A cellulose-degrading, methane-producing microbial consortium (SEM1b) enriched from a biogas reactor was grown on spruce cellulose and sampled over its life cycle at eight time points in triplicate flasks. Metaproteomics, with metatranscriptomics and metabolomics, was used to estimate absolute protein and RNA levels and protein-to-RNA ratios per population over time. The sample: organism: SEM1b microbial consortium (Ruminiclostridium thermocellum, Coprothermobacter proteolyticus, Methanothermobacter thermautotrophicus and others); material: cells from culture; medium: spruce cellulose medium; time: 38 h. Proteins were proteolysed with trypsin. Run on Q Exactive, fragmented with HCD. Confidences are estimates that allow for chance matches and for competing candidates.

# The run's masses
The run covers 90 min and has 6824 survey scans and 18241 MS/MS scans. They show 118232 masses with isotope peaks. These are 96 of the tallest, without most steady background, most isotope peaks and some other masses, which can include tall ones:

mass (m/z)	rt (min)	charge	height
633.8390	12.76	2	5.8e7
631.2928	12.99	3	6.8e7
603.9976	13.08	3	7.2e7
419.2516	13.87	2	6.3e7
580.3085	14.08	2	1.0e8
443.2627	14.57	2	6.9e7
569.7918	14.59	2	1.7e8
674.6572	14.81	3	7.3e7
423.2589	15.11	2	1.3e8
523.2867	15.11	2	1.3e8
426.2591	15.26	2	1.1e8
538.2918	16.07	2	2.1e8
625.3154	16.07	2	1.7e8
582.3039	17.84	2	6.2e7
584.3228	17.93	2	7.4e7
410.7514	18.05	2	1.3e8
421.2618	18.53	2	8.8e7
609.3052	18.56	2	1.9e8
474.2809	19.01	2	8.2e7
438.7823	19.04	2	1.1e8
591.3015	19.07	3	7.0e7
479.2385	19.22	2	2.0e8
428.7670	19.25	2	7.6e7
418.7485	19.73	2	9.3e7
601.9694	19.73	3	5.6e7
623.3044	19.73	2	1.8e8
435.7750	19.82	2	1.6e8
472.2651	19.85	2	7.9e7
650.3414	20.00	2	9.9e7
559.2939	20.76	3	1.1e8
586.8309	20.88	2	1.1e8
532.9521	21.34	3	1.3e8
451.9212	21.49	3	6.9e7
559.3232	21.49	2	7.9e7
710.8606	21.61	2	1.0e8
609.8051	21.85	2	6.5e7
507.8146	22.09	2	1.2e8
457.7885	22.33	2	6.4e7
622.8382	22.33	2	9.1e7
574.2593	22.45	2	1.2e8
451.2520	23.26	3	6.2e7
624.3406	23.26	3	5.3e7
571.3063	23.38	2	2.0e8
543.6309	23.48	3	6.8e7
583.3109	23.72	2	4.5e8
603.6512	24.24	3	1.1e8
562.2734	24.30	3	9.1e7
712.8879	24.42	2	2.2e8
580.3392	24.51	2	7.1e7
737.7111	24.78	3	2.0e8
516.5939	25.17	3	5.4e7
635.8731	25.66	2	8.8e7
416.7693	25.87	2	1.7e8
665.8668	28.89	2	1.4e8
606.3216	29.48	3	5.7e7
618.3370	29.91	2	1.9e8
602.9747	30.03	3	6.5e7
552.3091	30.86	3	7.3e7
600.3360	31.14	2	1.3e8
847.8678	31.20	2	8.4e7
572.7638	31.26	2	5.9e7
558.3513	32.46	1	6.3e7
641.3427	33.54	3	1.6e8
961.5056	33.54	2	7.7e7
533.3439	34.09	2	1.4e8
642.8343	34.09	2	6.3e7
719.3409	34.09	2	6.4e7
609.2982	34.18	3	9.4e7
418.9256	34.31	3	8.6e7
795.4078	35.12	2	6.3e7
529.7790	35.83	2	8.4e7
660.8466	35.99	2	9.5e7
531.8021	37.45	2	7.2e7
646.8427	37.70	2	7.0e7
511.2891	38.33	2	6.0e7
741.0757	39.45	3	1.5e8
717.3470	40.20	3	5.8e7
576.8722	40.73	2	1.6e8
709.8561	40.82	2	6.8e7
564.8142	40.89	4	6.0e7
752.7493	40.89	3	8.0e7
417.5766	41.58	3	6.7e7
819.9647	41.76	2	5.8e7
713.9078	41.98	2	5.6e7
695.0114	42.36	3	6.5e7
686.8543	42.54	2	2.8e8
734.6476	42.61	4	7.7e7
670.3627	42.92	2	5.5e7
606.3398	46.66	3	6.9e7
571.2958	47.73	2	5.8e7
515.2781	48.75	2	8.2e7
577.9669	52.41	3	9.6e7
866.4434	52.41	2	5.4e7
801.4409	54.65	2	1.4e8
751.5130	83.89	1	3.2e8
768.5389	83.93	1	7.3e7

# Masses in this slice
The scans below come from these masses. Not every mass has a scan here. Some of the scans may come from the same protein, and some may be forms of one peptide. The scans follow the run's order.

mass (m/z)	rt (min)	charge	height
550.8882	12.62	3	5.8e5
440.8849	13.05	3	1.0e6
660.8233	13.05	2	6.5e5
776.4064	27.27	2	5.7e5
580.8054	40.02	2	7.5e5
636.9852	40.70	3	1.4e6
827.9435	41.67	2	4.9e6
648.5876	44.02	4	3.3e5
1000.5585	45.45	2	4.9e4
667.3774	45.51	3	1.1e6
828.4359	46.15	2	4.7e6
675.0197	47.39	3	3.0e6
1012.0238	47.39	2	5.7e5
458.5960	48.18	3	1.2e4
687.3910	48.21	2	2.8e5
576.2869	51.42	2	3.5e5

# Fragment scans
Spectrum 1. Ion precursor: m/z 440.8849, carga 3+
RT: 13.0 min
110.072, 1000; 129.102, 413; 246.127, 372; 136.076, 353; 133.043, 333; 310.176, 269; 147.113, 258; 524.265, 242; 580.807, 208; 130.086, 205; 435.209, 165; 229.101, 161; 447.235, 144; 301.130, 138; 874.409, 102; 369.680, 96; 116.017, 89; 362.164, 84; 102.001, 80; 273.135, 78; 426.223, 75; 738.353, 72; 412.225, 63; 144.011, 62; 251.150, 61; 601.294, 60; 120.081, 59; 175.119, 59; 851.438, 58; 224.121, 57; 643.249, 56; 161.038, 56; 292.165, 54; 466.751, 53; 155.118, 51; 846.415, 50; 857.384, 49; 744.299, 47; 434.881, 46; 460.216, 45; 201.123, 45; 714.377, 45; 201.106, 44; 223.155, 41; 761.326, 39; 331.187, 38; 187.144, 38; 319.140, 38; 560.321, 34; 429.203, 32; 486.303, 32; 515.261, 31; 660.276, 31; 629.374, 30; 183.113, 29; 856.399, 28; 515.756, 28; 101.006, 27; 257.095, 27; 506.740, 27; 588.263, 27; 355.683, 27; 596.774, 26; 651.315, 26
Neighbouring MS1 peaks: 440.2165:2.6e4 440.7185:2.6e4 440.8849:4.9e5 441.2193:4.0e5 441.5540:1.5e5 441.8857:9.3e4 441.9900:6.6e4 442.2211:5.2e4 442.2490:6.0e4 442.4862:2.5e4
Leading candidate: C[Carbamidomethyl]LDRDTLHYK
Confidence: near certain
Alternative assignments: -
Peak labels: 110.072 is immonium H; 129.102 is y1-H2O; 246.127 is a2; 136.076 is immonium Y; 133.043 is a1; 310.176 is y2; 147.113 is y1; 524.265 is y8++; 580.807 is y9++; 130.086 is y1-NH3; 435.209 is precursor-NH3+++; 447.235 is y3; 301.130 is int HY; 874.409 is b7; 273.135 is int HY-CO; 251.150 is int LH; 224.121 is y3++; 643.249 is b5-NH3; 292.165 is y2-H2O; 466.751 is y7++; 846.415 is a7; 857.384 is b7-NH3; 744.299 is b6-NH3; 434.881 is precursor-H2O+++; 223.155 is int LH-CO; 761.326 is b6; 331.187 is y5++; 560.321 is y4; 515.261 is y8-H2O++; 660.276 is b5; 856.399 is b7-H2O; 515.756 is y8-NH3++

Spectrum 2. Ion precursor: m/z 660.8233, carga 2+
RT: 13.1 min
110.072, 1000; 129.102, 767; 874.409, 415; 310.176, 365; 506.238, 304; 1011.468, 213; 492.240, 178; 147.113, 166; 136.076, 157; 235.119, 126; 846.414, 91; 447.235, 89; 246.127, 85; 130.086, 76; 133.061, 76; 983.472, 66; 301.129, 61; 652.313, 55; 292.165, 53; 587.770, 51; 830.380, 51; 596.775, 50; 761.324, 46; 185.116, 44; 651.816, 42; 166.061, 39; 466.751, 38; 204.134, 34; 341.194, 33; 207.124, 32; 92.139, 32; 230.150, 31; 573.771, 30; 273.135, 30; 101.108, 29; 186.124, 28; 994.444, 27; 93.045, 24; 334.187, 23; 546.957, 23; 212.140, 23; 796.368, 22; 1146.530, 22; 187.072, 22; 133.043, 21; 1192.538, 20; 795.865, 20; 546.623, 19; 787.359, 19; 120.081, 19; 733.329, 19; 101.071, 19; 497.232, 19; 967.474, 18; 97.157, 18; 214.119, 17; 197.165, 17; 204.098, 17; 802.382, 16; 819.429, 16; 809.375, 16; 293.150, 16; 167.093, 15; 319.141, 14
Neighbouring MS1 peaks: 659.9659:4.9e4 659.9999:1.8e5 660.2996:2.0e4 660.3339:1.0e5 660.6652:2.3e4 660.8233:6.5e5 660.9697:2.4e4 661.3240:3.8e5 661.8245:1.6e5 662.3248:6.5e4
The same neutral mass as scan 1, at another charge and at about the same time. Shared peaks include scan 1's b6, b7, y1, y2, y3 and y7++.
Leading candidate: C[Carbamidomethyl]LDRDTLHYK
Confidence: near certain
Alternative assignments: -
Peak labels: 110.072 is immonium H; 129.102 is y1-H2O; 874.409 is b7; 310.176 is y2; 506.238 is b8++; 1011.468 is b8; 147.113 is y1; 136.076 is immonium Y; 846.414 is a7; 447.235 is y3; 246.127 is a2; 130.086 is y1-NH3; 983.472 is a8; 301.129 is int HY; 652.313 is precursor-NH3++; 292.165 is y2-H2O; 587.770 is b9++; 761.324 is b6; 651.816 is precursor-H2O++; 466.751 is y7++; 273.135 is int HY-CO; 101.108 is immonium K; 994.444 is b8-NH3; 133.043 is a1; 733.329 is a6; 497.232 is b8-H2O++; 293.150 is y2-NH3

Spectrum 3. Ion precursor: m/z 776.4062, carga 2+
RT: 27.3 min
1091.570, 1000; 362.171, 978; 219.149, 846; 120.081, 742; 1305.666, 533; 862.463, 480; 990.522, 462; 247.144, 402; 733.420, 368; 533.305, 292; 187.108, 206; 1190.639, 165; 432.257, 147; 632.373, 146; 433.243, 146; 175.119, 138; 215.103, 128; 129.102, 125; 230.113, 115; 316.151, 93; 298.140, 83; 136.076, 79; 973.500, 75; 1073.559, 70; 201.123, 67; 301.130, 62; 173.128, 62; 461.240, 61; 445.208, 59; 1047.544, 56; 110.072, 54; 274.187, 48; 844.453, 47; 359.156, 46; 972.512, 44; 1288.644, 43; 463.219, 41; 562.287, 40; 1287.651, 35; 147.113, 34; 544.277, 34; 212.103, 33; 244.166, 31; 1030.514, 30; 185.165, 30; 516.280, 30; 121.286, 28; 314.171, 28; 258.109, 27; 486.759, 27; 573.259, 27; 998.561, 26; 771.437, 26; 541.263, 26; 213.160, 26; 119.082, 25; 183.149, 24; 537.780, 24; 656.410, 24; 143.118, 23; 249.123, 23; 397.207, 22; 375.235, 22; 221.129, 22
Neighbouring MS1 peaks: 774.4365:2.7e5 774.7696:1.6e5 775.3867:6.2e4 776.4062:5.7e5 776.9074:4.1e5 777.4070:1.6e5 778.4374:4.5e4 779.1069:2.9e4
Leading candidate: FVDVTQETVTGTVR
Confidence: near certain
Alternative assignments: -
Peak labels: 1091.570 is y10; 362.171 is b3; 219.149 is a2; 120.081 is immonium F; 1305.666 is y12; 862.463 is y8; 990.522 is y9; 247.144 is b2; 733.420 is y7; 533.305 is y5; 187.108 is int VD-CO; 1190.639 is y11; 432.257 is y4; 632.373 is y6; 433.243 is a4; 175.119 is y1; 215.103 is int VD; 230.113 is int TQ; 316.151 is int DVT; 298.140 is int DVT-H2O; 973.500 is y9-NH3; 1073.559 is y10-H2O; 201.123 is int VT; 173.128 is int VT-CO; 461.240 is b4; 274.187 is y2; 844.453 is y8-H2O; 359.156 is int TQE; 972.512 is y9-H2O; 1288.644 is y12-NH3; 562.287 is b5; 1287.651 is y12-H2O; 544.277 is b5-H2O; 212.103 is int TQ-H2O; 516.280 is y5-NH3; 314.171 is int VDV; 258.109 is int QE; 486.759 is y9-H2O++; 537.780 is y10-NH3++; 375.235 is y3

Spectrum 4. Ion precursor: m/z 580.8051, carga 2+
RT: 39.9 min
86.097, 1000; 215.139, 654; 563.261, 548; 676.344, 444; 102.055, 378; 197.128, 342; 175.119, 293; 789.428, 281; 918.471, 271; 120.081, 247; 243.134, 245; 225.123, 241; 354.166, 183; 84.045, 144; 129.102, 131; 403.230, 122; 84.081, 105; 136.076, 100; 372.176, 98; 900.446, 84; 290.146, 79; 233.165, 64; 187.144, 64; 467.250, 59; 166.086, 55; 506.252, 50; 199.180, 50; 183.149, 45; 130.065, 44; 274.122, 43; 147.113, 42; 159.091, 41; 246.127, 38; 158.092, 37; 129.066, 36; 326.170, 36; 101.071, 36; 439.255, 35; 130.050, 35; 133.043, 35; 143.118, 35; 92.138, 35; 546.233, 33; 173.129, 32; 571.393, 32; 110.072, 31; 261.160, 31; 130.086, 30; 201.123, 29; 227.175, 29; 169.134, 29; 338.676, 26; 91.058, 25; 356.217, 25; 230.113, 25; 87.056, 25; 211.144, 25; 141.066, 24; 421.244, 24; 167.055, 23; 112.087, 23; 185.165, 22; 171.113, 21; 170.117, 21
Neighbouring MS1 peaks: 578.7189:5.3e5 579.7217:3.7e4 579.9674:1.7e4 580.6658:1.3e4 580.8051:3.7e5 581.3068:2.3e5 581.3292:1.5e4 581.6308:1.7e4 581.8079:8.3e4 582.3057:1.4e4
Leading candidate: ELELLC[Carbamidomethyl]LDR
Confidence: near certain
Alternative assignments: -
Peak labels: 86.097 is immonium L/I; 215.139 is a2; 563.261 is y4; 676.344 is y5; 102.055 is a1; 175.119 is y1; 789.428 is y6; 918.471 is y7; 243.134 is b2; 225.123 is b2-H2O; 354.166 is b3-H2O; 84.045 is immonium E-H2O; 403.230 is y3; 372.176 is b3; 290.146 is y2; 467.250 is b4-H2O; 199.180 is int LL-CO; 274.122 is int LC[Carbamidomethyl]; 246.127 is int LC[Carbamidomethyl]-CO; 158.092 is y1-NH3; 133.043 is immonium C(cam); 546.233 is y4-NH3; 227.175 is int LL; 338.676 is y5++; 356.217 is int LEL; 112.087 is immonium R-NH3

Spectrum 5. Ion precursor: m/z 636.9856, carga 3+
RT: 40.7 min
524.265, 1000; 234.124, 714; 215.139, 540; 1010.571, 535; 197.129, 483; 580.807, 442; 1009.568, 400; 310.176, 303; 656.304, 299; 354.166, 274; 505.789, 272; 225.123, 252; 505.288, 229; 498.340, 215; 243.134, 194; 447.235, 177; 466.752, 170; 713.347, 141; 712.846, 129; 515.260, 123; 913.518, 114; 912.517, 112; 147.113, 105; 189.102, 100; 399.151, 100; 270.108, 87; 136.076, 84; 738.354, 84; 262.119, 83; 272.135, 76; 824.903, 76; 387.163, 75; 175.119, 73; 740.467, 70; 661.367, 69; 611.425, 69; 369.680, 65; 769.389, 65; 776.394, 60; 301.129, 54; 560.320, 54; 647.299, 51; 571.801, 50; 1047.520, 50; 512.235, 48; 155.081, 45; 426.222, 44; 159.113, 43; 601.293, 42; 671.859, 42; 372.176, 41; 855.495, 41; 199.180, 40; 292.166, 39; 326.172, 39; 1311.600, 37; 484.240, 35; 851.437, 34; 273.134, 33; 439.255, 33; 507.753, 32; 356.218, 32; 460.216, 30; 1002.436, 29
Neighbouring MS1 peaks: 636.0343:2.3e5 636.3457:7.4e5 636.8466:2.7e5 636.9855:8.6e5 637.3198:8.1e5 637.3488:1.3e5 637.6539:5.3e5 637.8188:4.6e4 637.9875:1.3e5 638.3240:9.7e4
Relative to scan 1, the neutral mass is about 588.30 Da heavier. Recurring here: scan 1's y1, y2, y3, y4, y7++, y8++ and y9++.
Leading candidate: ELELLC[Trioxidation]LDRDTLHYK
Confidence: very likely
Alternative assignments: -
Peak labels: 524.265 is y8++; 215.139 is a2; 580.807 is y9++; 310.176 is y2; 656.304 is y10++; 354.166 is b3-H2O; 225.123 is b2-H2O; 243.134 is b2; 447.235 is y3; 466.752 is y7++; 713.347 is y11++ isotope; 712.846 is y11++; 515.260 is y8-H2O++; 147.113 is y1; 136.076 is immonium Y; 272.135 is int DR; 824.903 is y13-H2O++; 387.163 is int DRD; 661.367 is y5; 769.389 is y12++; 776.394 is y6; 301.129 is int HY; 560.320 is y4; 647.299 is y10-H2O++; 571.801 is y9-H2O++; 1047.520 is y8; 372.176 is b3; 292.166 is y2-H2O; 1311.600 is y10; 273.134 is int HY-CO; 356.218 is int LEL

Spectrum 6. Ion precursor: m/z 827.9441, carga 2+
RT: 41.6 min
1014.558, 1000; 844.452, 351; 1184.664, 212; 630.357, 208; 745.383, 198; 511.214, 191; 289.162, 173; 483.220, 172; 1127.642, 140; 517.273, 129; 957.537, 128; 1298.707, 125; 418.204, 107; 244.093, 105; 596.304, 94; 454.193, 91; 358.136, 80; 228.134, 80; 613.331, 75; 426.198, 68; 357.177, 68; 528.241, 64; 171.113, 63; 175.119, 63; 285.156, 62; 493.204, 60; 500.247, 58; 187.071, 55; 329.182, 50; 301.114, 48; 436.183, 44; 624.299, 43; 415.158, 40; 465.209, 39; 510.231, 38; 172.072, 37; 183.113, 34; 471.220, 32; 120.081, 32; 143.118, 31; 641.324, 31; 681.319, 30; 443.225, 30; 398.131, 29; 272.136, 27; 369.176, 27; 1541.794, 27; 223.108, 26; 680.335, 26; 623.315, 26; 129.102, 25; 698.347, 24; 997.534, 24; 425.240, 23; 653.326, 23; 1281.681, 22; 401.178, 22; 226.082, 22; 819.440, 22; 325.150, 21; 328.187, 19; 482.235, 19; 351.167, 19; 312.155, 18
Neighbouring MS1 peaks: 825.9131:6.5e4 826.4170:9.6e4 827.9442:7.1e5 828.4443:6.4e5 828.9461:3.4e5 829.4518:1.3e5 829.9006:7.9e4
Leading candidate: IGGENGIGIVDIVENR
Confidence: likely
Alternative assignments: IGGENGIGIVDLVENR (long shot)
Peak labels, taking the likeliest candidate: 1014.558 is y9; 844.452 is y7; 1184.664 is y11; 630.357 is y5; 745.383 is y6; 511.214 is b6-NH3; 289.162 is y2; 1127.642 is y10; 517.273 is y4; 957.537 is y8; 1298.707 is y12; 418.204 is y3; 244.093 is int EN; 454.193 is b5-NH3; 358.136 is int GGEN; 228.134 is b3; 613.331 is y5-NH3; 357.177 is b4; 528.241 is b6; 171.113 is b2; 175.119 is y1; 285.156 is int NGI; 500.247 is y4-NH3; 187.071 is int GE; 329.182 is a4; 301.114 is int GEN; 624.299 is b7-NH3; 510.231 is b6-H2O; 172.072 is int NG; 471.220 is b5; 143.118 is a2; 641.324 is b7; 681.319 is b8-NH3; 443.225 is a5; 272.136 is y2-NH3; 1541.794 is y15; 680.335 is b8-H2O; 623.315 is b7-H2O; 698.347 is b8; 997.534 is y9-NH3; 1281.681 is y12-NH3; 401.178 is y3-NH3; 226.082 is int EN-H2O; 328.187 is int IVD

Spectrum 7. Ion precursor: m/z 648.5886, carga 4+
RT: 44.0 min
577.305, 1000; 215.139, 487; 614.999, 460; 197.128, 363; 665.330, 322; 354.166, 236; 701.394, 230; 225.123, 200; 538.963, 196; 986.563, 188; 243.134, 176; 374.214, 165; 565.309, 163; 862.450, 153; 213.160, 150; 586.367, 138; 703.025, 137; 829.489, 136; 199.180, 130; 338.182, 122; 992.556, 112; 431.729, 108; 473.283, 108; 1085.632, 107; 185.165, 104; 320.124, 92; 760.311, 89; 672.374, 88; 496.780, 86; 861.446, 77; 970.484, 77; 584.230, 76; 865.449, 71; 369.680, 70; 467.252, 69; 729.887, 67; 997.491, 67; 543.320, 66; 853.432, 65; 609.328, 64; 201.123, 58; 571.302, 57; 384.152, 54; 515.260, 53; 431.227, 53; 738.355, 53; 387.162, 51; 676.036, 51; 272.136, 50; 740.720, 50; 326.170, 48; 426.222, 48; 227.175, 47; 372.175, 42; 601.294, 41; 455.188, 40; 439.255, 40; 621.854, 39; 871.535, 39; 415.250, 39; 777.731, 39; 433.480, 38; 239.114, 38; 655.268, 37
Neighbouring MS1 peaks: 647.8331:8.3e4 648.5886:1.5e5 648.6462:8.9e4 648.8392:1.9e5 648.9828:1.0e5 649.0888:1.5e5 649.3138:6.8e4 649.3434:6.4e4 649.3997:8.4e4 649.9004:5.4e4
Compared with scan 5, the neutral mass is about 682.39 Da heavier. Recurring here: scan 5's b2 and b3. Moved by the same mass, divided by the ion's charge: that scan's y1 to 829.489 (y7 here), y2 to 992.556 (y8 here), y8++ to 865.449 (y14++ here), y10++ to 997.491 (y16++ here).
Leading candidate: ELELLC[Trioxidation]LDRDTLHYKDLVAQR
Confidence: very likely
Alternative assignments: -
Peak labels: 577.305 is y14+++; 215.139 is a2; 614.999 is y15+++; 665.330 is y16+++; 354.166 is b3-H2O; 701.394 is y6; 225.123 is b2-H2O; 538.963 is y13+++; 243.134 is b2; 374.214 is y3; 565.309 is y9++; 213.160 is int LV; 586.367 is y5; 703.025 is y17+++; 829.489 is y7; 199.180 is int LL-CO; 992.556 is y8; 473.283 is y4; 185.165 is int LV-CO; 672.374 is y11++; 496.780 is y8++; 865.449 is y14++; 467.252 is b4-H2O; 729.887 is y12++; 997.491 is y16++; 515.260 is int TLHY; 387.162 is int DRD; 272.136 is int DR; 740.720 is y18+++; 227.175 is int LL; 372.175 is b3; 621.854 is y10++; 415.250 is y7++

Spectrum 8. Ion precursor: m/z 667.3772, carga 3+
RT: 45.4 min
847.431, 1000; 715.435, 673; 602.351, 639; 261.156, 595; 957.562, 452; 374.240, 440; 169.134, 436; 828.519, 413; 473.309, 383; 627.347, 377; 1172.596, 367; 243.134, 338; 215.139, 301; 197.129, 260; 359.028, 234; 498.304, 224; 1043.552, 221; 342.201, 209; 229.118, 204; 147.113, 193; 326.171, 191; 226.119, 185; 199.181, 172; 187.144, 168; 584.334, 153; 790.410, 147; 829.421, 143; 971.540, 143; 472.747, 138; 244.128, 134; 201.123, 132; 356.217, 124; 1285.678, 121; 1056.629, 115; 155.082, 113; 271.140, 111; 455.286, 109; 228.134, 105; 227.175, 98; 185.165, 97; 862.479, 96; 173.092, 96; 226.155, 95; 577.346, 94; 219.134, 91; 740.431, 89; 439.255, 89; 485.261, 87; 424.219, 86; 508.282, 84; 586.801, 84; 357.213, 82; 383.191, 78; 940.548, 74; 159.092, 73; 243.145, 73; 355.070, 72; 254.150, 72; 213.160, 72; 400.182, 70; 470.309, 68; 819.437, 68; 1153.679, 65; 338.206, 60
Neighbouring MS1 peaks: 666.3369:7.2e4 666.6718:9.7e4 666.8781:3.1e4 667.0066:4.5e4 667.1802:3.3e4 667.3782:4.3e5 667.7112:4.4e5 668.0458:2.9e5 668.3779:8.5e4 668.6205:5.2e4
Leading candidate: KVNGVEYGPVELIEVLNK
Confidence: near certain
Alternative assignments: -
Peak labels: 847.431 is b8; 715.435 is y6; 602.351 is y5; 261.156 is y2; 957.562 is y8; 374.240 is y3; 169.134 is int PV-CO; 828.519 is y7; 473.309 is y4; 627.347 is b6; 1172.596 is b11; 243.134 is int EL; 215.139 is int EL-CO; 197.129 is int PV; 498.304 is b5; 1043.552 is b10; 342.201 is int VEL; 229.118 is int VE; 147.113 is y1; 326.171 is int PVE; 199.181 is int LI-CO; 790.410 is b7; 829.421 is b8-H2O; 472.747 is b9++; 244.128 is y2-NH3; 201.123 is int VE-CO; 356.217 is int ELI; 1285.678 is b12; 1056.629 is y9; 155.082 is int GP; 271.140 is int VNG; 455.286 is int VELI; 228.134 is int LN; 227.175 is int LI; 185.165 is int VL-CO; 577.346 is y10++; 439.255 is int PVEL; 485.261 is int ELIE; 424.219 is b8++; 586.801 is b11++; 357.213 is y3-NH3; 383.191 is int GPVE; 243.145 is y2-H2O; 254.150 is int GPV; 213.160 is int VL; 400.182 is int NGVE; 470.309 is a5; 819.437 is a8; 1153.679 is y10; 338.206 is int ELI-H2O

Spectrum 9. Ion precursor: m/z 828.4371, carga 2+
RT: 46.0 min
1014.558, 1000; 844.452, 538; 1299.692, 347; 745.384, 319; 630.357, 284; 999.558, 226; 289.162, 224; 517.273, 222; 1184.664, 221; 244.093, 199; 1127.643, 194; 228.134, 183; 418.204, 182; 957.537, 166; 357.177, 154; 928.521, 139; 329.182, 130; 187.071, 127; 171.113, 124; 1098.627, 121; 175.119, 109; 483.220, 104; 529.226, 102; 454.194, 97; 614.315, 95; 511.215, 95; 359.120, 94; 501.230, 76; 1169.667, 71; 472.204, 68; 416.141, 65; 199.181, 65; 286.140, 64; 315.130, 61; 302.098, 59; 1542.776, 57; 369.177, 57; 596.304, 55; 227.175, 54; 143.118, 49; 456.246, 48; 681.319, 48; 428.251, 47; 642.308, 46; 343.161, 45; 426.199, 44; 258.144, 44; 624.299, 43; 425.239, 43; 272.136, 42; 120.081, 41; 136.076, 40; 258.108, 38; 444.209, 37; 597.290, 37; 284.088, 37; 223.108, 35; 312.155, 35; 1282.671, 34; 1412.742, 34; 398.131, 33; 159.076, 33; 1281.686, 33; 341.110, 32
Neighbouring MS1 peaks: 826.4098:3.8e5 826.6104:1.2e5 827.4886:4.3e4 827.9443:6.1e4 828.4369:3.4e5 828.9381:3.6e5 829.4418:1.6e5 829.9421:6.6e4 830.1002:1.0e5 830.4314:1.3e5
Leading candidate: IGGEN[Deamidated]GIGIVDIVENR
Confidence: likely
Alternative assignments: IGGEN[Deamidated]GIGIVDLVENR (long shot)
Peak labels, taking the likeliest candidate: 1014.558 is y9; 844.452 is y7; 1299.692 is y12; 745.384 is y6; 630.357 is y5; 289.162 is y2; 517.273 is y4; 1184.664 is y11; 244.093 is int EN; 1127.643 is y10; 228.134 is b3; 418.204 is y3; 957.537 is y8; 357.177 is b4; 329.182 is a4; 187.071 is int GE; 171.113 is b2; 175.119 is y1; 529.226 is b6; 454.194 is b5-H2O; 614.315 is a7; 511.215 is b6-H2O; 359.120 is int GGEN[Deamidated]; 501.230 is a6; 472.204 is b5; 286.140 is int N[Deamidated]GI; 302.098 is int GEN[Deamidated]; 1542.776 is y15; 143.118 is a2; 456.246 is int IVEN; 681.319 is b8-H2O; 642.308 is b7; 343.161 is int VEN; 624.299 is b7-H2O; 272.136 is y2-NH3; 444.209 is a5; 284.088 is int GEN[Deamidated]-H2O; 1282.671 is y12-NH3; 159.076 is int GE-CO; 1281.686 is y12-H2O

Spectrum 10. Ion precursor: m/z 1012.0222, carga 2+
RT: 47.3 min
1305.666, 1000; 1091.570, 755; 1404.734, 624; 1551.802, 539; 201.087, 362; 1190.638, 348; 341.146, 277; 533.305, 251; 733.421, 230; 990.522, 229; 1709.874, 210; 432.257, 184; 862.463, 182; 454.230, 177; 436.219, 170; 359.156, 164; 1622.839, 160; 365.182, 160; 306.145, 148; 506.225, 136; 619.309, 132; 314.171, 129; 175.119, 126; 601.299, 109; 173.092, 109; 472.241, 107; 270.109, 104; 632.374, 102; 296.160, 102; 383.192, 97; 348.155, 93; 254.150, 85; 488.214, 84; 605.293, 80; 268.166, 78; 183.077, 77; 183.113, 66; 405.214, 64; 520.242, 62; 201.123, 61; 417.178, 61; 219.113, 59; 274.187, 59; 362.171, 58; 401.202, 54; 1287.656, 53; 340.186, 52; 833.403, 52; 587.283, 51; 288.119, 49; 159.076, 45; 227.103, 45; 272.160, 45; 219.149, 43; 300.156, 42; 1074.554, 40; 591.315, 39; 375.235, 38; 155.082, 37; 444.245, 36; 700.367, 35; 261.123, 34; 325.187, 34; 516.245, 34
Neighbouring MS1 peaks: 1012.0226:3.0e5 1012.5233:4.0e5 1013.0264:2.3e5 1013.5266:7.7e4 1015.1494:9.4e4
Relative to scan 3, the neutral mass is about 471.23 Da heavier. Recurring here: scan 3's y5, y6, y7, y8, y9, y10, y11 and y12. Shifted by that mass: scan 3's b3 to 833.403 (b8 here).
Leading candidate: EAISAFVDVTQETVTGTVR
Confidence: near certain
Alternative assignments: -
Peak labels: 1305.666 is y12; 1091.570 is y10; 1404.734 is y13; 1551.802 is y14; 201.087 is b2; 1190.638 is y11; 341.146 is int TQE-H2O; 533.305 is y5; 733.421 is y7; 990.522 is y9; 1709.874 is y16; 432.257 is y4; 862.463 is y8; 454.230 is b5-H2O; 359.156 is int TQE; 1622.839 is y15; 306.145 is int SAF; 619.309 is b6; 314.171 is b3; 175.119 is y1; 601.299 is b6-H2O; 173.092 is a2; 472.241 is b5; 632.374 is y6; 296.160 is b3-H2O; 383.192 is b4-H2O; 254.150 is int AIS-H2O; 183.077 is b2-H2O; 183.113 is int IS-H2O; 405.214 is int SAFV; 201.123 is int IS; 219.113 is int AF; 274.187 is y2; 362.171 is int FVD; 401.202 is b4; 1287.656 is y12-H2O; 833.403 is b8; 159.076 is int SA; 272.160 is int AIS; 591.315 is a6; 375.235 is y3; 444.245 is a5; 700.367 is b7-H2O

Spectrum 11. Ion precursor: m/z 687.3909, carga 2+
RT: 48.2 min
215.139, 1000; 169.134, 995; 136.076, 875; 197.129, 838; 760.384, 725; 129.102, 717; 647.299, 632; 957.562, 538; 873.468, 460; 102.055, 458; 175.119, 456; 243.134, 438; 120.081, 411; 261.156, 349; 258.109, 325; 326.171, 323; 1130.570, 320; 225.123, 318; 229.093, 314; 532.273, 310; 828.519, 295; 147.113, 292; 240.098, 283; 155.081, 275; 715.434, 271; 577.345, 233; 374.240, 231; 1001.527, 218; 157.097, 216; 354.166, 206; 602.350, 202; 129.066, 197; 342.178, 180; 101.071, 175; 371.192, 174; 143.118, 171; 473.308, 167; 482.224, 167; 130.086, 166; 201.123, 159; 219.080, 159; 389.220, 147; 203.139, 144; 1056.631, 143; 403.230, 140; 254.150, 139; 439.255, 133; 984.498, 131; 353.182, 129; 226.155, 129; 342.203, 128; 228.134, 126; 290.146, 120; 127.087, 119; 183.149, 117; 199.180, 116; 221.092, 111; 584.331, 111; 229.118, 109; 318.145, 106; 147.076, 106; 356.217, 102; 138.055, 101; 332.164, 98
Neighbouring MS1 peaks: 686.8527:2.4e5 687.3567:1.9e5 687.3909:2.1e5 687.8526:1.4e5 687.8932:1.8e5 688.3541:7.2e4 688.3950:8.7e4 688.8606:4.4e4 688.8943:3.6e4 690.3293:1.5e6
Relative to scan 8, this peptide measures about 626.34 Da lighter. Shared peaks include that scan's y3, y4, y5, y6, y7, y8, y9 and y10++. Shifted by that mass: that scan's b8 to 221.092 (b2 here).
Leading candidate: YGPVELIEVLNK
Confidence: near certain
Alternative assignments: -
Peak labels: 136.076 is immonium Y; 129.102 is y1-H2O; 957.562 is y8; 102.055 is immonium E; 261.156 is y2; 326.171 is int PVE; 828.519 is y7; 147.113 is y1; 715.434 is y6; 577.345 is y10++; 374.240 is y3; 602.350 is y5; 473.308 is y4; 130.086 is y1-NH3; 1056.631 is y9; 254.150 is int GPV; 439.255 is int PVEL; 342.203 is int VEL; 290.146 is a3; 221.092 is b2; 318.145 is b3; 356.217 is int ELI

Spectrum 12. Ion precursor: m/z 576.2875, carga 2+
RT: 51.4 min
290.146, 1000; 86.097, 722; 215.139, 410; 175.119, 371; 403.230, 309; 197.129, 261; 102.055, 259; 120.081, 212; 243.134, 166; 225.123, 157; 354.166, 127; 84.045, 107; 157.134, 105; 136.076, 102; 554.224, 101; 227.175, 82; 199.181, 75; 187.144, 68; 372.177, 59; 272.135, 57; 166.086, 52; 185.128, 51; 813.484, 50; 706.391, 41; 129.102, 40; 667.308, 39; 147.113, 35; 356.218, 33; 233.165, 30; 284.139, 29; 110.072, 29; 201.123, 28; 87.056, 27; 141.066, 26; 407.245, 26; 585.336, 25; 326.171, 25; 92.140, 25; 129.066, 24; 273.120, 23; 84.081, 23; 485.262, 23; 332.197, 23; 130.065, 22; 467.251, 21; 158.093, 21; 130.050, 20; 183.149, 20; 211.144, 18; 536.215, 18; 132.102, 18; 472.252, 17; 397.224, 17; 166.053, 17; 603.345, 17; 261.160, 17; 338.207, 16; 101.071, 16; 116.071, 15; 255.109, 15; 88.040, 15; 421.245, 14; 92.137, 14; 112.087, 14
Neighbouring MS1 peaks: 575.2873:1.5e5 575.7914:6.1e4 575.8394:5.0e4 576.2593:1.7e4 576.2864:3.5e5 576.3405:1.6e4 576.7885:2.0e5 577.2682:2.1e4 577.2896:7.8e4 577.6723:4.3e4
Relative to scan 4, this peptide measures about 9.04 Da lighter. Shared peaks include that scan's b2, b3, y1, y2 and y3. Shifted by that mass: scan 4's y4 to 554.224, y5 to 667.308.
Leading candidate: ELELLC[Trioxidation]LDR
Confidence: very likely
Alternative assignments: -
Peak labels: 290.146 is y2; 86.097 is immonium L/I; 215.139 is a2; 175.119 is y1; 403.230 is y3; 102.055 is a1; 243.134 is b2; 225.123 is b2-H2O; 354.166 is b3-H2O; 84.045 is immonium E-H2O; 554.224 is y4; 227.175 is int LL; 199.181 is int LL-CO; 372.177 is b3; 272.135 is y2-H2O; 667.308 is y5; 356.218 is int LEL; 273.120 is y2-NH3; 485.262 is b4; 467.251 is b4-H2O; 158.093 is y1-NH3; 536.215 is y4-H2O; 338.207 is int LEL-H2O; 88.040 is immonium D; 112.087 is immonium R-NH3

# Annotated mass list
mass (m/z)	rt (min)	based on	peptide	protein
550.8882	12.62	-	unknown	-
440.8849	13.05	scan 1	C[Carbamidomethyl]LDRDTLHYK	argG
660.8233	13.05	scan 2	C[Carbamidomethyl]LDRDTLHYK	argG
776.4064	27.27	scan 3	FVDVTQETVTGTVR	argG
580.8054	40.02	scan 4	ELELLC[Carbamidomethyl]LDR	argG
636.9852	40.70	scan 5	ELELLC[Trioxidation]LDRDTLHYK	argG
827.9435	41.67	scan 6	IGGENGIGIVDIVENR (I or L uncertain)	argG
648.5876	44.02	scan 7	ELELLC[Trioxidation]LDRDTLHYKDLVAQR	argG
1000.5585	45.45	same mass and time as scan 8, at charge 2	KVNGVEYGPVELIEVLNK	argG
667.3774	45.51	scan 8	KVNGVEYGPVELIEVLNK	argG
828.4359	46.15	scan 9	IGGEN[Deamidated]GIGIVDIVENR (I or L uncertain)	argG
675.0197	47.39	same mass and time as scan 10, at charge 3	EAISAFVDVTQETVTGTVR	argG
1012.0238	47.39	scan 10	EAISAFVDVTQETVTGTVR	argG
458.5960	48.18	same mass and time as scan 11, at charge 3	YGPVELIEVLNK	argG
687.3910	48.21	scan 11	YGPVELIEVLNK	argG
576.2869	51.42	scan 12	ELELLC[Trioxidation]LDR	argG

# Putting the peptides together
- Scans 1, 2, 3, 4, 5, 6, 7, 8, 9, 10, 11 and 12: 9 peptides of Argininosuccinate synthase (argG, A3DBU1, Acetivibrio thermocellus). These scans cover residues 232-265, 289-309 and 325-343 of its 405 residues.